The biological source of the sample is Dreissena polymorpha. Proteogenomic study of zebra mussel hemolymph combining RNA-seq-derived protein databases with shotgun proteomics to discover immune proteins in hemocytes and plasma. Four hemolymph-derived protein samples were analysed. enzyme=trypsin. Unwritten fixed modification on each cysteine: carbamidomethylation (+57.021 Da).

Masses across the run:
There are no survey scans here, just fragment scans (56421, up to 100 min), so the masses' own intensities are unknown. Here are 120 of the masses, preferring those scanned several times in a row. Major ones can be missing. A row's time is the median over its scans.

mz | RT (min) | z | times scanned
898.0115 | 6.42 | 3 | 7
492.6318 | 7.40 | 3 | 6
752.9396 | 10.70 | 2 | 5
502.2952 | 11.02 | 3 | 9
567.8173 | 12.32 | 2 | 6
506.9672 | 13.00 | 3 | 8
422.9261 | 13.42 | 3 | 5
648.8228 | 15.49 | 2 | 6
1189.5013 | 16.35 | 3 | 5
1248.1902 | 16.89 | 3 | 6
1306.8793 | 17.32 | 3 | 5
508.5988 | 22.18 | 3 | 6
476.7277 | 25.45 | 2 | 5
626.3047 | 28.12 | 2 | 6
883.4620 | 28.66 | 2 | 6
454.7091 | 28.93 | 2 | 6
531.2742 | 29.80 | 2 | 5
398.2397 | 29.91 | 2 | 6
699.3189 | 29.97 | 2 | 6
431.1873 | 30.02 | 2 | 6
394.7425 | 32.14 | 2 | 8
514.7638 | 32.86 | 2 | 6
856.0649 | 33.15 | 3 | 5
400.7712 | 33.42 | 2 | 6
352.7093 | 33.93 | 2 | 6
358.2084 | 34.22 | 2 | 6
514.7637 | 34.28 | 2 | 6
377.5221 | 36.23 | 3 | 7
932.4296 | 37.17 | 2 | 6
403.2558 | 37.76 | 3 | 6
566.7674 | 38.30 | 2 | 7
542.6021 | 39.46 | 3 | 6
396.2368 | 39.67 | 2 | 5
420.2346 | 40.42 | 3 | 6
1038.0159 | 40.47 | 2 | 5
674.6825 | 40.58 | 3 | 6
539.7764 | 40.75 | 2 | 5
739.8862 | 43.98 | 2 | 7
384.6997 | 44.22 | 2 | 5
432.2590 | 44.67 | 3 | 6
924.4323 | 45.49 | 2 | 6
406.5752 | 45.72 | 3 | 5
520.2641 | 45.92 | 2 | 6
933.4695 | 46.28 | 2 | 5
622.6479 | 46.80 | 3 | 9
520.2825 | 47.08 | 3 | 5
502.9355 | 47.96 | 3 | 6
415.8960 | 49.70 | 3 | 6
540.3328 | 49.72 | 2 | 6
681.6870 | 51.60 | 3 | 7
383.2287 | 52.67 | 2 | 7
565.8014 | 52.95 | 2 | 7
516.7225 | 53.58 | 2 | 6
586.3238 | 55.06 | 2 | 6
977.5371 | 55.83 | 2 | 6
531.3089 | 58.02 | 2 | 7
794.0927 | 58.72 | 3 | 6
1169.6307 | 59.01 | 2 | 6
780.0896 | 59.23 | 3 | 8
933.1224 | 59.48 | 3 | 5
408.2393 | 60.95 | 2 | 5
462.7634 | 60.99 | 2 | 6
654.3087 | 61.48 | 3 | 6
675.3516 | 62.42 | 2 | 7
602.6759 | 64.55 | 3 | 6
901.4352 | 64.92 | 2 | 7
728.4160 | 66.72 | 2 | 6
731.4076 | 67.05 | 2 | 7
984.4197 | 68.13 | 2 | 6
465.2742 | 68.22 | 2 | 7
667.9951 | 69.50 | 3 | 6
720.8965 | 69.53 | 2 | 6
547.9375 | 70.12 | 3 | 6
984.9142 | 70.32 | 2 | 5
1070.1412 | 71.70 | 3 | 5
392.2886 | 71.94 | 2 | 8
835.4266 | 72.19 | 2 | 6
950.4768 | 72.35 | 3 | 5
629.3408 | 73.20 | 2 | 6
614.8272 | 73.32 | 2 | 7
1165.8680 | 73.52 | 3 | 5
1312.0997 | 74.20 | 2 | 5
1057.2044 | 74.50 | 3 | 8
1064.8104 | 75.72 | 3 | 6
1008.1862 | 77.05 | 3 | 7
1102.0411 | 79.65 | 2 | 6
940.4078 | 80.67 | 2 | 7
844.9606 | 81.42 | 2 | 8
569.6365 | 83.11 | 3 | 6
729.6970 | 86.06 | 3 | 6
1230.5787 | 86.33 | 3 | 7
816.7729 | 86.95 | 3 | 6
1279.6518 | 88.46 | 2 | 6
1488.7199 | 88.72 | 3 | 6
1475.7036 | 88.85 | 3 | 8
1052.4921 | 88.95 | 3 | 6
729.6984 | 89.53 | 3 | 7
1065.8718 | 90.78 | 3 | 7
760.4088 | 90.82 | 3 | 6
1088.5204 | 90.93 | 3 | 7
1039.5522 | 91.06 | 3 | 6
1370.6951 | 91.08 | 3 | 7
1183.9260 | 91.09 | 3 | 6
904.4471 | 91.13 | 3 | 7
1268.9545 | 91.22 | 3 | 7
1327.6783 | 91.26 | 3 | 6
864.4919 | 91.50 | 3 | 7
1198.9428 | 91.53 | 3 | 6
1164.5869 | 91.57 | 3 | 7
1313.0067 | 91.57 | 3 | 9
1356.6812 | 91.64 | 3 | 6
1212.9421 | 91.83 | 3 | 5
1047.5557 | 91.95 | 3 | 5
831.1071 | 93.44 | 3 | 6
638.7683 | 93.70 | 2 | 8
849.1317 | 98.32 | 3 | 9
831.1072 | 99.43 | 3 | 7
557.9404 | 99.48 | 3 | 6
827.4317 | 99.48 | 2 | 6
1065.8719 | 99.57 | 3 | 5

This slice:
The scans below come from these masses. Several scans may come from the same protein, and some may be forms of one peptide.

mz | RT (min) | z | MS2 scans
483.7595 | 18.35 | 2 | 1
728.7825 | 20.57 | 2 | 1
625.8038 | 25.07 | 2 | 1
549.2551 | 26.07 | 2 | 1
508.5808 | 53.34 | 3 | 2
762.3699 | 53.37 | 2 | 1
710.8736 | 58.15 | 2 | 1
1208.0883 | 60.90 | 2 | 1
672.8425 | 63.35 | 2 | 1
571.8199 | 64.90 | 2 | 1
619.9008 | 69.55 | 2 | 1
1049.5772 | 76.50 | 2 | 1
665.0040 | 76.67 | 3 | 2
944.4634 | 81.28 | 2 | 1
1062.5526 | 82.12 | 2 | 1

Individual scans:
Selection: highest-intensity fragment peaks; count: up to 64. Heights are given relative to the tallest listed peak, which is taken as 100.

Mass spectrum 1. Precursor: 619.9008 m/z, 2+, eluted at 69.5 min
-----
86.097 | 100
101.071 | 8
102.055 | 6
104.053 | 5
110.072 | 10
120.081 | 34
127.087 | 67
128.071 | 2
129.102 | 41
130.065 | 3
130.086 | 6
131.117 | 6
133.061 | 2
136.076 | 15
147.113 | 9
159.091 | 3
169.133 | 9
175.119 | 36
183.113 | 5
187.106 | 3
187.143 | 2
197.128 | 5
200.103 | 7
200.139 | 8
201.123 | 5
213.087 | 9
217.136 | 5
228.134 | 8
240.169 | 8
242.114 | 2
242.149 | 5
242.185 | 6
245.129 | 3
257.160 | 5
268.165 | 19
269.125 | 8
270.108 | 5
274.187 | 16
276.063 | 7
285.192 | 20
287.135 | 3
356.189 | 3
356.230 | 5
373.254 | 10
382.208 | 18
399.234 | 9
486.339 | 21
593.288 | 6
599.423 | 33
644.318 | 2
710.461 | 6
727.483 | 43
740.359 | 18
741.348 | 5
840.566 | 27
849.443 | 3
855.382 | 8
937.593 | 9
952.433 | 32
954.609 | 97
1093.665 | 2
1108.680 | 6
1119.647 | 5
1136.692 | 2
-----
Sequences that fit:
* LK[Carbamyl]NLQILVVR (90%)
Source protein: Disease resistance R13L4/SHOC-2-like LRR domain-containing protein (DPMN_075627, A0A9D4BF28)
Fragment ions:
-----
86.097 | 100 "immonium L/I"
101.071 | 8 "immonium Q"
102.055 | 6 "n/a"
104.053 | 5 "n/a"
110.072 | 10 "n/a"
120.081 | 34 "n/a"
127.087 | 67 "n/a"
128.071 | 2 "n/a"
129.102 | 41 "n/a"
130.065 | 3 "n/a"
130.086 | 6 "n/a"
131.117 | 6 "n/a"
133.061 | 2 "n/a"
136.076 | 15 "n/a"
147.113 | 9 "n/a"
159.091 | 3 "n/a"
169.133 | 9 "n/a"
175.119 | 36 "y1"
183.113 | 5 "n/a"
187.106 | 3 "n/a"
187.143 | 2 "n/a"
197.128 | 5 "n/a"
200.103 | 7 "n/a"
200.139 | 8 "int NL-CO"
201.123 | 5 "n/a"
213.087 | 9 "n/a"
217.136 | 5 "n/a"
228.134 | 8 "int NL"
240.169 | 8 "n/a"
242.114 | 2 "n/a"
242.149 | 5 "int LQ"
242.185 | 6 "n/a"
245.129 | 3 "n/a"
257.160 | 5 "y2-NH3"
268.165 | 19 "b2-NH3"
269.125 | 8 "n/a"
270.108 | 5 "n/a"
274.187 | 16 "y2"
276.063 | 7 "n/a"
285.192 | 20 "b2"
287.135 | 3 "n/a"
356.189 | 3 "int NLQ"
356.230 | 5 "y3-NH3"
373.254 | 10 "y3"
382.208 | 18 "b3-NH3"
399.234 | 9 "b3"
486.339 | 21 "y4"
593.288 | 6 "n/a"
599.423 | 33 "y5"
644.318 | 2 "n/a"
710.461 | 6 "y6-NH3"
727.483 | 43 "y6"
740.359 | 18 "n/a"
741.348 | 5 "n/a"
840.566 | 27 "y7"
849.443 | 3 "n/a"
855.382 | 8 "n/a"
937.593 | 9 "n/a"
952.433 | 32 "n/a"
954.609 | 97 "y8"
1093.665 | 2 "n/a"
1108.680 | 6 "y9-NH3"
1119.647 | 5 "n/a"
1136.692 | 2 "n/a"
-----

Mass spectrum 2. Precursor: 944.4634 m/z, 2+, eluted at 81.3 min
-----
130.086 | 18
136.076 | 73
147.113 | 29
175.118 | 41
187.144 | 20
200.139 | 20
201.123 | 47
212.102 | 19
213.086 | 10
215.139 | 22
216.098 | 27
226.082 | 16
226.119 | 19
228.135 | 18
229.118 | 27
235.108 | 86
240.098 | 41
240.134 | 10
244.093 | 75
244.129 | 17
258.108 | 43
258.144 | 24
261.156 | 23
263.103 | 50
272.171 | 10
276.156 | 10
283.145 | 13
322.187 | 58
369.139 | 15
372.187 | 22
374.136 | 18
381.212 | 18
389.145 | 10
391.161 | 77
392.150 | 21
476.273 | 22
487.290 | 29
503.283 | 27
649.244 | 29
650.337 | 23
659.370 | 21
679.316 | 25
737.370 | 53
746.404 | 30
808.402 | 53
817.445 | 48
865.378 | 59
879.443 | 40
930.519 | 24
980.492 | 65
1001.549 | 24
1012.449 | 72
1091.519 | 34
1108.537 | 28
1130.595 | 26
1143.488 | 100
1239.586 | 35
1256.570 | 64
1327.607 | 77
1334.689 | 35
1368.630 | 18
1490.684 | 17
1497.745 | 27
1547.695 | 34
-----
Sequences that fit:
* NEFYGFEAIASGVIENK (99%)
Source protein: Uncharacterized protein (DPMN_186670, A0A9D4DQ24)
Fragment ions:
-----
130.086 | 18 "y1-NH3"
136.076 | 73 "immonium Y"
147.113 | 29 "y1"
175.118 | 41 "n/a"
187.144 | 20 "n/a"
200.139 | 20 "n/a"
201.123 | 47 "n/a"
212.102 | 19 "n/a"
213.086 | 10 "n/a"
215.139 | 22 "n/a"
216.098 | 27 "a2"
226.082 | 16 "b2-H2O"
226.119 | 19 "n/a"
228.135 | 18 "n/a"
229.118 | 27 "n/a"
235.108 | 86 "n/a"
240.098 | 41 "n/a"
240.134 | 10 "n/a"
244.093 | 75 "b2"
244.129 | 17 "y2-NH3"
258.108 | 43 "n/a"
258.144 | 24 "n/a"
261.156 | 23 "y2"
263.103 | 50 "n/a"
272.171 | 10 "n/a"
276.156 | 10 "n/a"
283.145 | 13 "n/a"
322.187 | 58 "n/a"
369.139 | 15 "n/a"
372.187 | 22 "y3-H2O"
374.136 | 18 "b3-NH3"
381.212 | 18 "n/a"
389.145 | 10 "n/a"
391.161 | 77 "b3"
392.150 | 21 "n/a"
476.273 | 22 "n/a"
487.290 | 29 "n/a"
503.283 | 27 "y4"
649.244 | 29 "n/a"
650.337 | 23 "n/a"
659.370 | 21 "y6"
679.316 | 25 "n/a"
737.370 | 53 "n/a"
746.404 | 30 "y7"
808.402 | 53 "n/a"
817.445 | 48 "y8"
865.378 | 59 "n/a"
879.443 | 40 "n/a"
930.519 | 24 "y9"
980.492 | 65 "n/a"
1001.549 | 24 "y10"
1012.449 | 72 "n/a"
1091.519 | 34 "n/a"
1108.537 | 28 "n/a"
1130.595 | 26 "y11"
1143.488 | 100 "n/a"
1239.586 | 35 "n/a"
1256.570 | 64 "n/a"
1327.607 | 77 "n/a"
1334.689 | 35 "y13"
1368.630 | 18 "b13-NH3"
1490.684 | 17 "n/a"
1497.745 | 27 "y14"
1547.695 | 34 "n/a"
-----

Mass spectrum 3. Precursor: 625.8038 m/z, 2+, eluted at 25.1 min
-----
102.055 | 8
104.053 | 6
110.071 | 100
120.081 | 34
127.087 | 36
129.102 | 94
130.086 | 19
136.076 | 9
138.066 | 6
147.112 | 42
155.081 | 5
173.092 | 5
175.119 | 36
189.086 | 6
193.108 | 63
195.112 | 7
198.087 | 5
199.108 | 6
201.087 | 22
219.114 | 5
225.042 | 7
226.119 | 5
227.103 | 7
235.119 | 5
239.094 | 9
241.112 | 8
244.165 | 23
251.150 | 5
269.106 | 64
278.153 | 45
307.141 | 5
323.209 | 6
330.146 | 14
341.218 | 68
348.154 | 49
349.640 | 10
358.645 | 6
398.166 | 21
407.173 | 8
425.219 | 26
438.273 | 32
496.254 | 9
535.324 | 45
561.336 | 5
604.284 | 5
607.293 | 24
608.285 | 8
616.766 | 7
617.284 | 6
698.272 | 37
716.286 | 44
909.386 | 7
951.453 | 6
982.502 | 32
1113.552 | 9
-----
Sequences that fit:
* HMTMNTPPPPK (99%)
Source protein: Disease resistance R13L4/SHOC-2-like LRR domain-containing protein (DPMN_075627, A0A9D4BF28)
Fragment ions:
-----
102.055 | 8 "n/a"
104.053 | 6 "immonium M"
110.071 | 100 "immonium H"
120.081 | 34 "n/a"
127.087 | 36 "n/a"
129.102 | 94 "y1-H2O"
130.086 | 19 "y1-NH3"
136.076 | 9 "n/a"
138.066 | 6 "n/a"
147.112 | 42 "y1"
155.081 | 5 "n/a"
173.092 | 5 "n/a"
175.119 | 36 "n/a"
189.086 | 6 "n/a"
193.108 | 63 "n/a"
195.112 | 7 "int PP"
198.087 | 5 "n/a"
199.108 | 6 "int TP"
201.087 | 22 "n/a"
219.114 | 5 "n/a"
225.042 | 7 "n/a"
226.119 | 5 "n/a"
227.103 | 7 "n/a"
235.119 | 5 "n/a"
239.094 | 9 "n/a"
241.112 | 8 "a2"
244.165 | 23 "y2"
251.150 | 5 "n/a"
269.106 | 64 "b2"
278.153 | 45 "n/a"
307.141 | 5 "n/a"
323.209 | 6 "y3-H2O"
330.146 | 14 "n/a"
341.218 | 68 "y3"
348.154 | 49 "n/a"
349.640 | 10 "b6-H2O++"
358.645 | 6 "b6++"
398.166 | 21 "b7-H2O++"
407.173 | 8 "b7++"
425.219 | 26 "n/a"
438.273 | 32 "y4"
496.254 | 9 "n/a"
535.324 | 45 "y5"
561.336 | 5 "n/a"
604.284 | 5 "n/a"
607.293 | 24 "n/a"
608.285 | 8 "n/a"
616.766 | 7 "n/a"
617.284 | 6 "parent-NH3++"
698.272 | 37 "b6-H2O"
716.286 | 44 "b6"
909.386 | 7 "n/a"
951.453 | 6 "n/a"
982.502 | 32 "y9"
1113.552 | 9 "y10"
-----

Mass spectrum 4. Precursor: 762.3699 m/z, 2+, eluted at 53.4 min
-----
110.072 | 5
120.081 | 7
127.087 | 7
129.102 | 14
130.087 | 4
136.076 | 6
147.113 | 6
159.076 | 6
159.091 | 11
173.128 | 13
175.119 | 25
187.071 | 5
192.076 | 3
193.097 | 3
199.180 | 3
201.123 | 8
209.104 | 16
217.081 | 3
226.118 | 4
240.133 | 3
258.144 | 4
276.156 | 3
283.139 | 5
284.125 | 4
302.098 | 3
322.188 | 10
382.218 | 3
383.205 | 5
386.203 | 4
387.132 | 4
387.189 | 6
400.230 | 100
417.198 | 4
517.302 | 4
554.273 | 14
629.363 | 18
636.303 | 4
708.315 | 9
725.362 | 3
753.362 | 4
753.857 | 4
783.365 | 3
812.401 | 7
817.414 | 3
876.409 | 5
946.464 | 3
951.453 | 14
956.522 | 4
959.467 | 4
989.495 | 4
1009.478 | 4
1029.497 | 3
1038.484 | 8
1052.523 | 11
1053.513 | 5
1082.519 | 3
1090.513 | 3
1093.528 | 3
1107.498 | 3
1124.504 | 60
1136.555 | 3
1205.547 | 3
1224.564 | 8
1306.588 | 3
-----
Sequences that fit:
* SLTDMFSARDPQR (90%)
Source protein: EF-hand domain-containing protein (DPMN_069916, A0A9D4BVA5)
Fragment ions:
-----
110.072 | 5 "n/a"
120.081 | 7 "immonium F"
127.087 | 7 "n/a"
129.102 | 14 "n/a"
130.087 | 4 "n/a"
136.076 | 6 "n/a"
147.113 | 6 "n/a"
159.076 | 6 "int SA"
159.091 | 11 "n/a"
173.128 | 13 "a2"
175.119 | 25 "y1"
187.071 | 5 "n/a"
192.076 | 3 "n/a"
193.097 | 3 "n/a"
199.180 | 3 "n/a"
201.123 | 8 "b2"
209.104 | 16 "n/a"
217.081 | 3 "int TD"
226.118 | 4 "int PQ"
240.133 | 3 "n/a"
258.144 | 4 "n/a"
276.156 | 3 "n/a"
283.139 | 5 "n/a"
284.125 | 4 "n/a"
302.098 | 3 "n/a"
322.188 | 10 "n/a"
382.218 | 3 "y3-H2O"
383.205 | 5 "y3-NH3"
386.203 | 4 "n/a"
387.132 | 4 "n/a"
387.189 | 6 "n/a"
400.230 | 100 "y3"
417.198 | 4 "b4"
517.302 | 4 "n/a"
554.273 | 14 "y9++"
629.363 | 18 "n/a"
636.303 | 4 "n/a"
708.315 | 9 "n/a"
725.362 | 3 "y6-NH3"
753.362 | 4 "parent-H2O++"
753.857 | 4 "parent-NH3++"
783.365 | 3 "n/a"
812.401 | 7 "y7-NH3"
817.414 | 3 "n/a"
876.409 | 5 "n/a"
946.464 | 3 "n/a"
951.453 | 14 "n/a"
956.522 | 4 "n/a"
959.467 | 4 "y8-NH3"
989.495 | 4 "n/a"
1009.478 | 4 "b9"
1029.497 | 3 "n/a"
1038.484 | 8 "n/a"
1052.523 | 11 "n/a"
1053.513 | 5 "n/a"
1082.519 | 3 "n/a"
1090.513 | 3 "y9-NH3"
1093.528 | 3 "n/a"
1107.498 | 3 "n/a"
1124.504 | 60 "b10"
1136.555 | 3 "n/a"
1205.547 | 3 "y10-NH3"
1224.564 | 8 "n/a"
1306.588 | 3 "y11-NH3"
-----

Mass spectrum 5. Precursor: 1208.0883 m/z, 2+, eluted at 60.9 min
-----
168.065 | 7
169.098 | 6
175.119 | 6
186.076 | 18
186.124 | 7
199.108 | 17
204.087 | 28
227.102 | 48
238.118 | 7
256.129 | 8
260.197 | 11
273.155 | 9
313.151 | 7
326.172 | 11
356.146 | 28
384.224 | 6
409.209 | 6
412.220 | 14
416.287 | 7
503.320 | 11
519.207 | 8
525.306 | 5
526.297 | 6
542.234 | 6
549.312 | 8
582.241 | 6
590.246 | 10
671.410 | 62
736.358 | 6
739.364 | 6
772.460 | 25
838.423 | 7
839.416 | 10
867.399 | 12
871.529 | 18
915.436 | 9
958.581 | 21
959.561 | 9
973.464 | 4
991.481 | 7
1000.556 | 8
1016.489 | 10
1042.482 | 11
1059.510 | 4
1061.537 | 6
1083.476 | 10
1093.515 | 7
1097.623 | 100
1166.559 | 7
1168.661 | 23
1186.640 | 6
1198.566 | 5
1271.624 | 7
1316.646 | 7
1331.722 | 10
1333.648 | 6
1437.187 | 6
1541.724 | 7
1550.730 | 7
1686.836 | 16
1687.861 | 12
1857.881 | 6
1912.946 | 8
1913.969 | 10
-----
Sequences that fit: none found

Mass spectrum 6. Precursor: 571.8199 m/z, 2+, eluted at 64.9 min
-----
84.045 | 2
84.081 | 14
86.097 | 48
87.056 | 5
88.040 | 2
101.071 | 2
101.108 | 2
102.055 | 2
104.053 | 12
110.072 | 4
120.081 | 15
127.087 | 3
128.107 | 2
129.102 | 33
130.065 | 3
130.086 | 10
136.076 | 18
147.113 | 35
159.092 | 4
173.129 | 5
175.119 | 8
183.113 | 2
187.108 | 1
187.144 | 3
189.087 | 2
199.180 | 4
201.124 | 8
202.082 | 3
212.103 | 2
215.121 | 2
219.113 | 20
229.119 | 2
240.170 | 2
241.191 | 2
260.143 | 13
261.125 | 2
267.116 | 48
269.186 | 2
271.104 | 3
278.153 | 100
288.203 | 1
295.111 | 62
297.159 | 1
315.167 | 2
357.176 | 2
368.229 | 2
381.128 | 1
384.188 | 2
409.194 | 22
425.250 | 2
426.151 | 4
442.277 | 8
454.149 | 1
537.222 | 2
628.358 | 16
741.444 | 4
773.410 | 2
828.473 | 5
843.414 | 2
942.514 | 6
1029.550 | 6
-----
Sequences that fit:
* ISNSLWGPLR (99%)
Source protein: Formimidoyltransferase-cyclodeaminase (DPMN_065497, A0A9D3YTN5)
Fragment ions:
-----
84.045 | 2 "n/a"
84.081 | 14 "n/a"
86.097 | 48 "immonium L/I"
87.056 | 5 "immonium N"
88.040 | 2 "n/a"
101.071 | 2 "n/a"
101.108 | 2 "n/a"
102.055 | 2 "n/a"
104.053 | 12 "n/a"
110.072 | 4 "n/a"
120.081 | 15 "n/a"
127.087 | 3 "n/a"
128.107 | 2 "n/a"
129.102 | 33 "n/a"
130.065 | 3 "n/a"
130.086 | 10 "n/a"
136.076 | 18 "n/a"
147.113 | 35 "n/a"
159.092 | 4 "immonium W"
173.129 | 5 "a2"
175.119 | 8 "y1"
183.113 | 2 "b2-H2O"
187.108 | 1 "n/a"
187.144 | 3 "n/a"
189.087 | 2 "n/a"
199.180 | 4 "n/a"
201.124 | 8 "b2"
202.082 | 3 "n/a"
212.103 | 2 "n/a"
215.121 | 2 "n/a"
219.113 | 20 "n/a"
229.119 | 2 "n/a"
240.170 | 2 "n/a"
241.191 | 2 "n/a"
260.143 | 13 "n/a"
261.125 | 2 "n/a"
267.116 | 48 "n/a"
269.186 | 2 "n/a"
271.104 | 3 "n/a"
278.153 | 100 "n/a"
288.203 | 1 "y2"
295.111 | 62 "n/a"
297.159 | 1 "b3-H2O"
315.167 | 2 "b3"
357.176 | 2 "n/a"
368.229 | 2 "y3-NH3"
381.128 | 1 "n/a"
384.188 | 2 "b4-H2O"
409.194 | 22 "n/a"
425.250 | 2 "y4-NH3"
426.151 | 4 "n/a"
442.277 | 8 "y4"
454.149 | 1 "n/a"
537.222 | 2 "n/a"
628.358 | 16 "y5"
741.444 | 4 "y6"
773.410 | 2 "n/a"
828.473 | 5 "y7"
843.414 | 2 "n/a"
942.514 | 6 "y8"
1029.550 | 6 "y9"
-----

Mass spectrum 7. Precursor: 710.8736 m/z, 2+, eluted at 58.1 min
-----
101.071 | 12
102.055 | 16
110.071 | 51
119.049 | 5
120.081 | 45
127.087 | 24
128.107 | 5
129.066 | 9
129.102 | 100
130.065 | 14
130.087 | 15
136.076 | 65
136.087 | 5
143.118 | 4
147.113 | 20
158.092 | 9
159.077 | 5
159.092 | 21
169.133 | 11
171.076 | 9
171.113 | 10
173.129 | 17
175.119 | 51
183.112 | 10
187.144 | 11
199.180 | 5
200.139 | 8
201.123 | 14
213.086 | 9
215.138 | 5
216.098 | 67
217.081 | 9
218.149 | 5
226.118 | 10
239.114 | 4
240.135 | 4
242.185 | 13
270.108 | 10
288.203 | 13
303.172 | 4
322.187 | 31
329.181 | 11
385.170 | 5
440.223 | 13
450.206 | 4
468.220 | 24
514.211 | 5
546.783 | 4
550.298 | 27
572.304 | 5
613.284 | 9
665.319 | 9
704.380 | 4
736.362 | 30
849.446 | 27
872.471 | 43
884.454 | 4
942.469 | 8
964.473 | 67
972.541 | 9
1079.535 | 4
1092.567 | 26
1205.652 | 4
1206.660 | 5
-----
Sequences that fit:
* TNLKDIADVEFR (99%)
Source protein: Formimidoyltransferase-cyclodeaminase (DPMN_065497, A0A9D3YTN5)
Fragment ions:
-----
101.071 | 12 "n/a"
102.055 | 16 "immonium E"
110.071 | 51 "n/a"
119.049 | 5 "n/a"
120.081 | 45 "immonium F"
127.087 | 24 "n/a"
128.107 | 5 "n/a"
129.066 | 9 "n/a"
129.102 | 100 "n/a"
130.065 | 14 "n/a"
130.087 | 15 "n/a"
136.076 | 65 "n/a"
136.087 | 5 "n/a"
143.118 | 4 "n/a"
147.113 | 20 "n/a"
158.092 | 9 "y1-NH3"
159.077 | 5 "n/a"
159.092 | 21 "n/a"
169.133 | 11 "n/a"
171.076 | 9 "n/a"
171.113 | 10 "n/a"
173.129 | 17 "n/a"
175.119 | 51 "y1"
183.112 | 10 "n/a"
187.144 | 11 "n/a"
199.180 | 5 "n/a"
200.139 | 8 "n/a"
201.123 | 14 "n/a"
213.086 | 9 "n/a"
215.138 | 5 "n/a"
216.098 | 67 "b2"
217.081 | 9 "n/a"
218.149 | 5 "n/a"
226.118 | 10 "n/a"
239.114 | 4 "n/a"
240.135 | 4 "n/a"
242.185 | 13 "n/a"
270.108 | 10 "n/a"
288.203 | 13 "n/a"
303.172 | 4 "n/a"
322.187 | 31 "y2"
329.181 | 11 "b3"
385.170 | 5 "n/a"
440.223 | 13 "n/a"
450.206 | 4 "n/a"
468.220 | 24 "n/a"
514.211 | 5 "n/a"
546.783 | 4 "y9++"
550.298 | 27 "y4"
572.304 | 5 "b5"
613.284 | 9 "n/a"
665.319 | 9 "y5"
704.380 | 4 "n/a"
736.362 | 30 "y6"
849.446 | 27 "y7"
872.471 | 43 "n/a"
884.454 | 4 "n/a"
942.469 | 8 "n/a"
964.473 | 67 "y8"
972.541 | 9 "n/a"
1079.535 | 4 "n/a"
1092.567 | 26 "y9"
1205.652 | 4 "y10"
1206.660 | 5 "y10 M+1"
-----

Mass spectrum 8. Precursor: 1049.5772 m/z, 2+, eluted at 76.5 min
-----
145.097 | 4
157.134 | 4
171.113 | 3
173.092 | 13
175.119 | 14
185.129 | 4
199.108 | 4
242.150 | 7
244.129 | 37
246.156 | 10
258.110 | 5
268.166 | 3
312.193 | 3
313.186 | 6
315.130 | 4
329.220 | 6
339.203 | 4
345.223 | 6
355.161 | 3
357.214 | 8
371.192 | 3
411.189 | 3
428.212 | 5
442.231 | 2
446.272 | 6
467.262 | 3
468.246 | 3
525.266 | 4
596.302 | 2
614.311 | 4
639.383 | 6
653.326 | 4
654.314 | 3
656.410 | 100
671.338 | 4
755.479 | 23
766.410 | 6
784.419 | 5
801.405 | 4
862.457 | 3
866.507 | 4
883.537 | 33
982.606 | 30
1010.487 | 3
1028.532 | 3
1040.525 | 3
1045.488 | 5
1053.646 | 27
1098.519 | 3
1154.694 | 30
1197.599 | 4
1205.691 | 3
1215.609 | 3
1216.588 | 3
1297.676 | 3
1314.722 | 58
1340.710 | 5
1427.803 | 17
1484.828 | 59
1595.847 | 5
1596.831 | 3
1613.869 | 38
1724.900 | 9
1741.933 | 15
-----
Sequences that fit:
* TAALQEGLCTAVQVPLTVAR (90%)
Source protein: Formimidoyltransferase-cyclodeaminase (DPMN_065497, A0A9D3YTN5)
Fragment ions:
-----
145.097 | 4 "a2"
157.134 | 4 "int AL-CO"
171.113 | 3 "int GL"
173.092 | 13 "b2"
175.119 | 14 "y1"
185.129 | 4 "int AL"
199.108 | 4 "n/a"
242.150 | 7 "int LQ"
244.129 | 37 "b3"
246.156 | 10 "y2"
258.110 | 5 "int QE"
268.166 | 3 "n/a"
312.193 | 3 "int PLT"
313.186 | 6 "int ALQ"
315.130 | 4 "int QEG"
329.220 | 6 "a4"
339.203 | 4 "b4-H2O"
345.223 | 6 "y3"
355.161 | 3 "n/a"
357.214 | 8 "b4"
371.192 | 3 "int LQE"
411.189 | 3 "n/a"
428.212 | 5 "int LQEG"
442.231 | 2 "int ALQE"
446.272 | 6 "y4"
467.262 | 3 "b5-H2O"
468.246 | 3 "b5-NH3"
525.266 | 4 "n/a"
596.302 | 2 "b6-H2O"
614.311 | 4 "b6"
639.383 | 6 "y6-NH3"
653.326 | 4 "b7-H2O"
654.314 | 3 "b7-NH3"
656.410 | 100 "y6"
671.338 | 4 "b7"
755.479 | 23 "y7"
766.410 | 6 "b8-H2O"
784.419 | 5 "b8"
801.405 | 4 "n/a"
862.457 | 3 "y16-H2O++"
866.507 | 4 "y8-NH3"
883.537 | 33 "y8"
982.606 | 30 "y9"
1010.487 | 3 "n/a"
1028.532 | 3 "n/a"
1040.525 | 3 "n/a"
1045.488 | 5 "n/a"
1053.646 | 27 "y10"
1098.519 | 3 "b11-H2O"
1154.694 | 30 "y11"
1197.599 | 4 "b12-H2O"
1205.691 | 3 "n/a"
1215.609 | 3 "b12"
1216.588 | 3 "n/a"
1297.676 | 3 "n/a"
1314.722 | 58 "y12"
1340.710 | 5 "n/a"
1427.803 | 17 "y13"
1484.828 | 59 "y14"
1595.847 | 5 "y15-H2O"
1596.831 | 3 "y15-NH3"
1613.869 | 38 "y15"
1724.900 | 9 "y16-NH3"
1741.933 | 15 "y16"
-----

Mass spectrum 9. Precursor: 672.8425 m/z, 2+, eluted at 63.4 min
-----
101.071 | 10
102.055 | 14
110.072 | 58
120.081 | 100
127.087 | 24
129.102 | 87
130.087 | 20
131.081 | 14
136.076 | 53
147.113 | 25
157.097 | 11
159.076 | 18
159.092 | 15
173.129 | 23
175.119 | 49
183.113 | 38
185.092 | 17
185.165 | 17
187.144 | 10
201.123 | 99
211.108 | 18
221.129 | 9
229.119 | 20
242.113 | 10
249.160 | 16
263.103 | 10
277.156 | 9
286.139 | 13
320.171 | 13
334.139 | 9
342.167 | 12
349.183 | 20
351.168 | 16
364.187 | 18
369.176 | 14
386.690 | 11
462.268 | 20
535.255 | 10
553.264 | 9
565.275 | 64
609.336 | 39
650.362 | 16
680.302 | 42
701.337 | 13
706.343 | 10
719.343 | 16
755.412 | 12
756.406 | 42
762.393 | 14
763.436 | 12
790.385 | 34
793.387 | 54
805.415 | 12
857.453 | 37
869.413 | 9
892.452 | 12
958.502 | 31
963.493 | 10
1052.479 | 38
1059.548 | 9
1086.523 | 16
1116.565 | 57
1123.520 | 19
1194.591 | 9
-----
Sequences that fit:
* EVGTTTFFISSR (99%)
Source protein: a variant or close relative of MACPF domain-containing protein (DPMN_009899, A0A9D4S111)
Fragment ions:
-----
101.071 | 10 "n/a"
102.055 | 14 "a1"
110.072 | 58 "n/a"
120.081 | 100 "immonium F"
127.087 | 24 "n/a"
129.102 | 87 "n/a"
130.087 | 20 "n/a"
131.081 | 14 "n/a"
136.076 | 53 "n/a"
147.113 | 25 "n/a"
157.097 | 11 "n/a"
159.076 | 18 "n/a"
159.092 | 15 "n/a"
173.129 | 23 "n/a"
175.119 | 49 "y1"
183.113 | 38 "n/a"
185.092 | 17 "n/a"
185.165 | 17 "n/a"
187.144 | 10 "n/a"
201.123 | 99 "a2"
211.108 | 18 "b2-H2O"
221.129 | 9 "n/a"
229.119 | 20 "b2"
242.113 | 10 "n/a"
249.160 | 16 "n/a"
263.103 | 10 "n/a"
277.156 | 9 "n/a"
286.139 | 13 "b3"
320.171 | 13 "n/a"
334.139 | 9 "n/a"
342.167 | 12 "n/a"
349.183 | 20 "y3"
351.168 | 16 "n/a"
364.187 | 18 "n/a"
369.176 | 14 "b4-H2O"
386.690 | 11 "n/a"
462.268 | 20 "y4"
535.255 | 10 "n/a"
553.264 | 9 "n/a"
565.275 | 64 "n/a"
609.336 | 39 "y5"
650.362 | 16 "n/a"
680.302 | 42 "n/a"
701.337 | 13 "n/a"
706.343 | 10 "n/a"
719.343 | 16 "n/a"
755.412 | 12 "n/a"
756.406 | 42 "y6"
762.393 | 14 "n/a"
763.436 | 12 "n/a"
790.385 | 34 "n/a"
793.387 | 54 "n/a"
805.415 | 12 "n/a"
857.453 | 37 "y7"
869.413 | 9 "n/a"
892.452 | 12 "n/a"
958.502 | 31 "y8"
963.493 | 10 "n/a"
1052.479 | 38 "n/a"
1059.548 | 9 "y9"
1086.523 | 16 "n/a"
1116.565 | 57 "y10"
1123.520 | 19 "n/a"
1194.591 | 9 "n/a"
-----
Apparently also in the isolation window: RYPGGSTAFDAVIDGTTMR (3+, m/z 672.33): b2 320.171, y5 565.275, y6 680.302, b7 719.343, b8 790.385, y7 793.387, y8 892.452, y9 963.493, b10 1052.479, b11 1123.520

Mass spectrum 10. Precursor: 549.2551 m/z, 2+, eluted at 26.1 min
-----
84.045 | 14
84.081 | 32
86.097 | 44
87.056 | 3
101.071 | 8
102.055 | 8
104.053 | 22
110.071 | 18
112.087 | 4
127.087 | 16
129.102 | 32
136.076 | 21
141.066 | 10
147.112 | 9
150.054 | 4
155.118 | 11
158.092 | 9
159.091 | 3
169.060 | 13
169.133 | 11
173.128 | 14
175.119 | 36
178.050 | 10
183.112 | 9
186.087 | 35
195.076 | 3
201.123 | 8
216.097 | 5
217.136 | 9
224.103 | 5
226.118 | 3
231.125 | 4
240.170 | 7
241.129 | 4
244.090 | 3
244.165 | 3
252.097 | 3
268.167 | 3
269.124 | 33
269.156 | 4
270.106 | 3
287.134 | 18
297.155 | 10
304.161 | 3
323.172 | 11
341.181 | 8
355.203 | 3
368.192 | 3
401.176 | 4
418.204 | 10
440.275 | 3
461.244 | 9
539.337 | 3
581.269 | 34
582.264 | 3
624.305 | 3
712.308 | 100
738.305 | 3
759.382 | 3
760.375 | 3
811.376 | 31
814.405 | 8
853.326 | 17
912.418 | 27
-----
Sequences that fit:
* ANTVMYNER (99%)
Source protein: Uncharacterized protein (DPMN_186670, A0A9D4DQ24)
Fragment ions:
-----
84.045 | 14 "immonium E-H2O"
84.081 | 32 "n/a"
86.097 | 44 "n/a"
87.056 | 3 "immonium N"
101.071 | 8 "n/a"
102.055 | 8 "immonium E"
104.053 | 22 "immonium M"
110.071 | 18 "n/a"
112.087 | 4 "immonium R-NH3"
127.087 | 16 "n/a"
129.102 | 32 "n/a"
136.076 | 21 "immonium Y"
141.066 | 10 "n/a"
147.112 | 9 "n/a"
150.054 | 4 "n/a"
155.118 | 11 "n/a"
158.092 | 9 "a2"
159.091 | 3 "n/a"
169.060 | 13 "b2-NH3"
169.133 | 11 "n/a"
173.128 | 14 "int TV-CO"
175.119 | 36 "y1"
178.050 | 10 "n/a"
183.112 | 9 "int TV-H2O"
186.087 | 35 "b2"
195.076 | 3 "n/a"
201.123 | 8 "int TV"
216.097 | 5 "int NT"
217.136 | 9 "n/a"
224.103 | 5 "n/a"
226.118 | 3 "n/a"
231.125 | 4 "n/a"
240.170 | 7 "n/a"
241.129 | 4 "n/a"
244.090 | 3 "int NE"
244.165 | 3 "n/a"
252.097 | 3 "n/a"
268.167 | 3 "n/a"
269.124 | 33 "b3-H2O"
269.156 | 4 "n/a"
270.106 | 3 "b3-NH3"
287.134 | 18 "b3"
297.155 | 10 "n/a"
304.161 | 3 "y2"
323.172 | 11 "n/a"
341.181 | 8 "n/a"
355.203 | 3 "n/a"
368.192 | 3 "b4-H2O"
401.176 | 4 "y3-NH3"
418.204 | 10 "y3"
440.275 | 3 "n/a"
461.244 | 9 "n/a"
539.337 | 3 "n/a"
581.269 | 34 "y4"
582.264 | 3 "n/a"
624.305 | 3 "n/a"
712.308 | 100 "y5"
738.305 | 3 "n/a"
759.382 | 3 "n/a"
760.375 | 3 "n/a"
811.376 | 31 "y6"
814.405 | 8 "n/a"
853.326 | 17 "n/a"
912.418 | 27 "y7"
-----

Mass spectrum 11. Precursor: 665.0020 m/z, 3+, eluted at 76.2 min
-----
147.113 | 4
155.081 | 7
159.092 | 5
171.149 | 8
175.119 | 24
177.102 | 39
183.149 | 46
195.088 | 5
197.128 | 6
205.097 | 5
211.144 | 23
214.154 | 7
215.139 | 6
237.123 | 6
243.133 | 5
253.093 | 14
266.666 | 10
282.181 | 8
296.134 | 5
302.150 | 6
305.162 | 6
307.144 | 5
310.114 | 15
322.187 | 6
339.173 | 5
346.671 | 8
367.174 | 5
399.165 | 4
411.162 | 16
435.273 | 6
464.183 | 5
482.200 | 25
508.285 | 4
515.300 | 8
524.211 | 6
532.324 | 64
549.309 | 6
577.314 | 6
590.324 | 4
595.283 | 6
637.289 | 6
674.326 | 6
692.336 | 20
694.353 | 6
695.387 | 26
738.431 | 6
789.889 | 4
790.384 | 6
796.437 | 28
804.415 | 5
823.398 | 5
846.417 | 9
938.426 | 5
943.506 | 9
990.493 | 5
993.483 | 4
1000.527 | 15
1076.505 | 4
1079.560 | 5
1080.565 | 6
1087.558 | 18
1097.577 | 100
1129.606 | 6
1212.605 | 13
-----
Sequences that fit:
* GFPLATGHDPGFTYPIFR (99%)
Source protein: MACPF domain-containing protein (DPMN_009899, A0A9D4S111)
Fragment ions:
-----
147.113 | 4 "n/a"
155.081 | 7 "int PG"
159.092 | 5 "n/a"
171.149 | 8 "n/a"
175.119 | 24 "y1"
177.102 | 39 "a2"
183.149 | 46 "int PL-CO"
195.088 | 5 "int GH"
197.128 | 6 "n/a"
205.097 | 5 "b2"
211.144 | 23 "int PL"
214.154 | 7 "n/a"
215.139 | 6 "n/a"
237.123 | 6 "n/a"
243.133 | 5 "n/a"
253.093 | 14 "int HD"
266.666 | 10 "y4++"
282.181 | 8 "int PLA"
296.134 | 5 "int TGH"
302.150 | 6 "b3"
305.162 | 6 "y2-NH3"
307.144 | 5 "n/a"
310.114 | 15 "int GHD"
322.187 | 6 "y2"
339.173 | 5 "n/a"
346.671 | 8 "n/a"
367.174 | 5 "int ATGH"
399.165 | 4 "n/a"
411.162 | 16 "int TGHD"
435.273 | 6 "y3"
464.183 | 5 "n/a"
482.200 | 25 "n/a"
508.285 | 4 "n/a"
515.300 | 8 "y4-NH3"
524.211 | 6 "n/a"
532.324 | 64 "y4"
549.309 | 6 "n/a"
577.314 | 6 "int PLATGH"
590.324 | 4 "n/a"
595.283 | 6 "n/a"
637.289 | 6 "n/a"
674.326 | 6 "n/a"
692.336 | 20 "n/a"
694.353 | 6 "n/a"
695.387 | 26 "y5"
738.431 | 6 "n/a"
789.889 | 4 "y14++"
790.384 | 6 "y14++ M+1"
796.437 | 28 "y6"
804.415 | 5 "n/a"
823.398 | 5 "n/a"
846.417 | 9 "n/a"
938.426 | 5 "n/a"
943.506 | 9 "y7"
990.493 | 5 "n/a"
993.483 | 4 "b10"
1000.527 | 15 "y8"
1076.505 | 4 "n/a"
1079.560 | 5 "y9-H2O"
1080.565 | 6 "y9-H2O M+1"
1087.558 | 18 "n/a"
1097.577 | 100 "y9"
1129.606 | 6 "n/a"
1212.605 | 13 "y10"
-----

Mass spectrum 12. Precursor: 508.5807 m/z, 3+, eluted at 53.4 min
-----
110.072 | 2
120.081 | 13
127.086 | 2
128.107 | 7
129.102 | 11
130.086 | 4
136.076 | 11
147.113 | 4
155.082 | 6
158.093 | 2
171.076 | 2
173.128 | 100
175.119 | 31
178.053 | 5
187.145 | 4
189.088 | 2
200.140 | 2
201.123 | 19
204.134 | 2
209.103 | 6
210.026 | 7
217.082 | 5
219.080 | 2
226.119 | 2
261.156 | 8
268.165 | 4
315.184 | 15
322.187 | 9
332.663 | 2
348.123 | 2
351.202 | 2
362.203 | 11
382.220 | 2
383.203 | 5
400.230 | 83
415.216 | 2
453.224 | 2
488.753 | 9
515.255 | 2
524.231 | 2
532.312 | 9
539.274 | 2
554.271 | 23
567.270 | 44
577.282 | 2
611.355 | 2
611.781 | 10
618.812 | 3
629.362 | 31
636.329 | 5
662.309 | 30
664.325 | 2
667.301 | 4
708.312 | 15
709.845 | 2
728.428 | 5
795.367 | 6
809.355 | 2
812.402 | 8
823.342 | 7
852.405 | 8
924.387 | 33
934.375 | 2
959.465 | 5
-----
Same neutral mass as scan 4, at another charge and at about the same time. The peaks in common include scan 4's b2, y1, y3 and y9++.
Sequences that fit:
* SLTDMFSARDPQR (99%)
Source protein: EF-hand domain-containing protein (DPMN_069916, A0A9D4BVA5)
Fragment ions:
-----
110.072 | 2 "n/a"
120.081 | 13 "immonium F"
127.086 | 2 "n/a"
128.107 | 7 "n/a"
129.102 | 11 "n/a"
130.086 | 4 "n/a"
136.076 | 11 "n/a"
147.113 | 4 "n/a"
155.082 | 6 "n/a"
158.093 | 2 "y1-NH3"
171.076 | 2 "n/a"
173.128 | 100 "a2"
175.119 | 31 "y1"
178.053 | 5 "n/a"
187.145 | 4 "n/a"
189.088 | 2 "int TD-CO"
200.140 | 2 "n/a"
201.123 | 19 "b2"
204.134 | 2 "n/a"
209.103 | 6 "n/a"
210.026 | 7 "n/a"
217.082 | 5 "int TD"
219.080 | 2 "n/a"
226.119 | 2 "int PQ"
261.156 | 8 "n/a"
268.165 | 4 "n/a"
315.184 | 15 "n/a"
322.187 | 9 "n/a"
332.663 | 2 "n/a"
348.123 | 2 "int TDM"
351.202 | 2 "n/a"
362.203 | 11 "n/a"
382.220 | 2 "y3-H2O"
383.203 | 5 "y3-NH3"
400.230 | 83 "y3"
415.216 | 2 "y7++"
453.224 | 2 "n/a"
488.753 | 9 "y8++"
515.255 | 2 "y4"
524.231 | 2 "n/a"
532.312 | 9 "n/a"
539.274 | 2 "n/a"
554.271 | 23 "y9++"
567.270 | 44 "n/a"
577.282 | 2 "n/a"
611.355 | 2 "n/a"
611.781 | 10 "y10++"
618.812 | 3 "n/a"
629.362 | 31 "n/a"
636.329 | 5 "n/a"
662.309 | 30 "y11++"
664.325 | 2 "n/a"
667.301 | 4 "n/a"
708.312 | 15 "n/a"
709.845 | 2 "y12-H2O++"
728.428 | 5 "n/a"
795.367 | 6 "n/a"
809.355 | 2 "n/a"
812.402 | 8 "y7-NH3"
823.342 | 7 "n/a"
852.405 | 8 "n/a"
924.387 | 33 "n/a"
934.375 | 2 "n/a"
959.465 | 5 "y8-NH3"
-----
Apparently also in the isolation window: AHLMNPMVPGLTGGK (3+, m/z 508.27): y1 147.113, y2 204.134, b2 209.103, y3 261.156, b3 322.187, y4 362.203, b4 453.224, y6 532.312, b5 567.270, y7 629.362, b6 664.325, y8 728.428, b7 795.367

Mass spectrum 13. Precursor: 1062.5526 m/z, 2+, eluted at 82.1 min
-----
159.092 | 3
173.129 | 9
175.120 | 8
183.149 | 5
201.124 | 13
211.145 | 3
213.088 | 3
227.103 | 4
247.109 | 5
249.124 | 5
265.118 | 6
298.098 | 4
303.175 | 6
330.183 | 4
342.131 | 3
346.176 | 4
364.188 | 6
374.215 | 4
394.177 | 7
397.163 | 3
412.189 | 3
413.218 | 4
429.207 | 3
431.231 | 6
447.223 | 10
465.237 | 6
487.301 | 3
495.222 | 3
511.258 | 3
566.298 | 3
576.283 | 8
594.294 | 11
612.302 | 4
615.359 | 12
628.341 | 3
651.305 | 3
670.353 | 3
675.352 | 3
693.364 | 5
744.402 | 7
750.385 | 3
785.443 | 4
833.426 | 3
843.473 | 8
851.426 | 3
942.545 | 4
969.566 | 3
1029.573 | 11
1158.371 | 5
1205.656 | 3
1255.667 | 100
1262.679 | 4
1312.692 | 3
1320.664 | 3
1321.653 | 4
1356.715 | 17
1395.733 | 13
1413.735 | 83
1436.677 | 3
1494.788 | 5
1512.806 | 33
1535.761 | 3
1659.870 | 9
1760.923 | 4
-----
Sequences that fit:
* TVYTFVGTPESVVEGALAGAR (99%)
Source protein: Formimidoyltransferase-cyclodeaminase (DPMN_065497, A0A9D3YTN5)
Fragment ions:
-----
159.092 | 3 "n/a"
173.129 | 9 "a2"
175.120 | 8 "y1"
183.149 | 5 "n/a"
201.124 | 13 "b2"
211.145 | 3 "n/a"
213.088 | 3 "n/a"
227.103 | 4 "int PE"
247.109 | 5 "int YT-H2O"
249.124 | 5 "int TF"
265.118 | 6 "int YT"
298.098 | 4 "n/a"
303.175 | 6 "y3"
330.183 | 4 "n/a"
342.131 | 3 "n/a"
346.176 | 4 "b3-H2O"
364.188 | 6 "b3"
374.215 | 4 "y4"
394.177 | 7 "int YTF-H2O"
397.163 | 3 "n/a"
412.189 | 3 "int YTF"
413.218 | 4 "n/a"
429.207 | 3 "n/a"
431.231 | 6 "n/a"
447.223 | 10 "b4-H2O"
465.237 | 6 "b4"
487.301 | 3 "y5"
495.222 | 3 "n/a"
511.258 | 3 "int VYTF"
566.298 | 3 "n/a"
576.283 | 8 "n/a"
594.294 | 11 "b5-H2O"
612.302 | 4 "b5"
615.359 | 12 "y7"
628.341 | 3 "y13++"
651.305 | 3 "n/a"
670.353 | 3 "y14-NH3++"
675.352 | 3 "n/a"
693.364 | 5 "b6-H2O"
744.402 | 7 "y8"
750.385 | 3 "b7-H2O"
785.443 | 4 "n/a"
833.426 | 3 "n/a"
843.473 | 8 "y9"
851.426 | 3 "b8-H2O"
942.545 | 4 "y10"
969.566 | 3 "n/a"
1029.573 | 11 "y11"
1158.371 | 5 "n/a"
1205.656 | 3 "n/a"
1255.667 | 100 "y13"
1262.679 | 4 "n/a"
1312.692 | 3 "n/a"
1320.664 | 3 "n/a"
1321.653 | 4 "n/a"
1356.715 | 17 "y14"
1395.733 | 13 "y15-H2O"
1413.735 | 83 "y15"
1436.677 | 3 "n/a"
1494.788 | 5 "y16-H2O"
1512.806 | 33 "y16"
1535.761 | 3 "n/a"
1659.870 | 9 "y17"
1760.923 | 4 "y18"
-----

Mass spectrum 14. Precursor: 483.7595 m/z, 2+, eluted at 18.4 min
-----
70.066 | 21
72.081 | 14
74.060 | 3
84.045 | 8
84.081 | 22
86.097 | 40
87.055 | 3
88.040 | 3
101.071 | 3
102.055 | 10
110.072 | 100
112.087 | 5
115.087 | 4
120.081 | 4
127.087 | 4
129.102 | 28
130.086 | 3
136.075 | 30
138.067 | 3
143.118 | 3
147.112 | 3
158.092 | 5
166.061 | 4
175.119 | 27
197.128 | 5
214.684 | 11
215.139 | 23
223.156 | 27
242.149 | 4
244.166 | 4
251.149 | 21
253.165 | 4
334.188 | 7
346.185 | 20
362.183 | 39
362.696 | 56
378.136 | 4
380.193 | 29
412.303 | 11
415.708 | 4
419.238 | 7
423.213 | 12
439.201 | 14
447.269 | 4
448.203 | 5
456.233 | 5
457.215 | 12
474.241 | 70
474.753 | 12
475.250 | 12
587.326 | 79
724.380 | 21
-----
Sequences that fit:
* ELHIQGNR (99%)
Source protein: Disease resistance R13L4/SHOC-2-like LRR domain-containing protein (DPMN_075627, A0A9D4BF28)
Fragment ions:
-----
70.066 | 21 "n/a"
72.081 | 14 "n/a"
74.060 | 3 "n/a"
84.045 | 8 "immonium E-H2O"
84.081 | 22 "n/a"
86.097 | 40 "immonium L/I"
87.055 | 3 "immonium N"
88.040 | 3 "n/a"
101.071 | 3 "immonium Q"
102.055 | 10 "a1"
110.072 | 100 "immonium H"
112.087 | 5 "immonium R-NH3"
115.087 | 4 "n/a"
120.081 | 4 "n/a"
127.087 | 4 "n/a"
129.102 | 28 "n/a"
130.086 | 3 "n/a"
136.075 | 30 "n/a"
138.067 | 3 "n/a"
143.118 | 3 "n/a"
147.112 | 3 "n/a"
158.092 | 5 "y1-NH3"
166.061 | 4 "n/a"
175.119 | 27 "y1"
197.128 | 5 "n/a"
214.684 | 11 "n/a"
215.139 | 23 "a2"
223.156 | 27 "int LH-CO"
242.149 | 4 "int IQ"
244.166 | 4 "n/a"
251.149 | 21 "int LH"
253.165 | 4 "n/a"
334.188 | 7 "n/a"
346.185 | 20 "y3"
362.183 | 39 "b3-H2O"
362.696 | 56 "y6++"
378.136 | 4 "n/a"
380.193 | 29 "b3"
412.303 | 11 "n/a"
415.708 | 4 "n/a"
419.238 | 7 "y7++"
423.213 | 12 "n/a"
439.201 | 14 "n/a"
447.269 | 4 "n/a"
448.203 | 5 "n/a"
456.233 | 5 "y4-H2O"
457.215 | 12 "y4-NH3"
474.241 | 70 "y4"
474.753 | 12 "parent-H2O++"
475.250 | 12 "parent-NH3++"
587.326 | 79 "y5"
724.380 | 21 "y6"
-----

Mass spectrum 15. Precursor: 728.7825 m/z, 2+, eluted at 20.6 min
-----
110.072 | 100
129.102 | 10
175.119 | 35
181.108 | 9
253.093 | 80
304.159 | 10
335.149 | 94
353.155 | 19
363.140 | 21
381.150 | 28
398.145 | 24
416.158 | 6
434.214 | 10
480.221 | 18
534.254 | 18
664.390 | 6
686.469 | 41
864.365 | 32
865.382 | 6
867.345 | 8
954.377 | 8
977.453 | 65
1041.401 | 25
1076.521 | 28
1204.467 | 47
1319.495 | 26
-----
Sequences that fit:
* HDYSSGGMTADCR (99%)
Source protein: MACPF domain-containing protein (DPMN_009899, A0A9D4S111)
Fragment ions:
-----
110.072 | 100 "immonium H"
129.102 | 10 "n/a"
175.119 | 35 "y1"
181.108 | 9 "n/a"
253.093 | 80 "b2"
304.159 | 10 "n/a"
335.149 | 94 "y2"
353.155 | 19 "n/a"
363.140 | 21 "n/a"
381.150 | 28 "n/a"
398.145 | 24 "b3-H2O"
416.158 | 6 "b3"
434.214 | 10 "n/a"
480.221 | 18 "n/a"
534.254 | 18 "n/a"
664.390 | 6 "n/a"
686.469 | 41 "n/a"
864.365 | 32 "n/a"
865.382 | 6 "n/a"
867.345 | 8 "y8"
954.377 | 8 "y9"
977.453 | 65 "n/a"
1041.401 | 25 "y10"
1076.521 | 28 "n/a"
1204.467 | 47 "y11"
1319.495 | 26 "y12"
-----

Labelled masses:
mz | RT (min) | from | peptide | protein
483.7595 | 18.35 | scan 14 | ELHIQGNR | Disease resistance R13L4/SHOC-2-like LRR domain-containing protein (A0A9D4BF28)
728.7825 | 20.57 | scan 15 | HDYSSGGMTADCR | MACPF domain-containing protein (A0A9D4S111)
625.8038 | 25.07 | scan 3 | HMTMNTPPPPK | Disease resistance R13L4/SHOC-2-like LRR domain-containing protein (A0A9D4BF28)
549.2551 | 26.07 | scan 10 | ANTVMYNER | Uncharacterized protein (A0A9D4DQ24)
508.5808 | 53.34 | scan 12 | SLTDMFSARDPQR | EF-hand domain-containing protein (A0A9D4BVA5)
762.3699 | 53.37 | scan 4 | SLTDMFSARDPQR | EF-hand domain-containing protein (A0A9D4BVA5)
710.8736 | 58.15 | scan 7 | TNLKDIADVEFR | Formimidoyltransferase-cyclodeaminase (A0A9D3YTN5)
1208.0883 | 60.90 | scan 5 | unassigned | -
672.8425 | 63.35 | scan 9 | EVGTTTFFISSR | a variant or close relative of MACPF domain-containing protein (A0A9D4S111)
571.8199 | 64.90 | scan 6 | ISNSLWGPLR | Formimidoyltransferase-cyclodeaminase (A0A9D3YTN5)
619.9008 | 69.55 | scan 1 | LK[Carbamyl]NLQILVVR | Disease resistance R13L4/SHOC-2-like LRR domain-containing protein (A0A9D4BF28)
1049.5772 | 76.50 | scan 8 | TAALQEGLCTAVQVPLTVAR | Formimidoyltransferase-cyclodeaminase (A0A9D3YTN5)
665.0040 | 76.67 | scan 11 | GFPLATGHDPGFTYPIFR | MACPF domain-containing protein (A0A9D4S111)
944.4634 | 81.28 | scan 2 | NEFYGFEAIASGVIENK | Uncharacterized protein (A0A9D4DQ24)
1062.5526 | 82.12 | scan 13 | TVYTFVGTPESVVEGALAGAR | Formimidoyltransferase-cyclodeaminase (A0A9D3YTN5)

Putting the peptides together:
- Scans 1, 3 and 14: 3 peptides of Disease resistance R13L4/SHOC-2-like LRR domain-containing protein (DPMN_075627, A0A9D4BF28). These scans cover residues 155-164, 183-190 and 248-258 of its 270 residues.
- Scans 2 and 10: 2 peptides of Uncharacterized protein (DPMN_186670, A0A9D4DQ24). These scans cover residues 416-424 and 456-472 of its 1428 residues.
- Scans 6, 7, 8 and 13: 4 peptides of Formimidoyltransferase-cyclodeaminase (DPMN_065497, A0A9D3YTN5). These scans cover residues 47-67, 436-465 and 499-510 of its 540 residues.
- Scans 9, 11 and 15: 3 peptides of MACPF domain-containing protein (DPMN_009899, A0A9D4S111) or of its close relatives.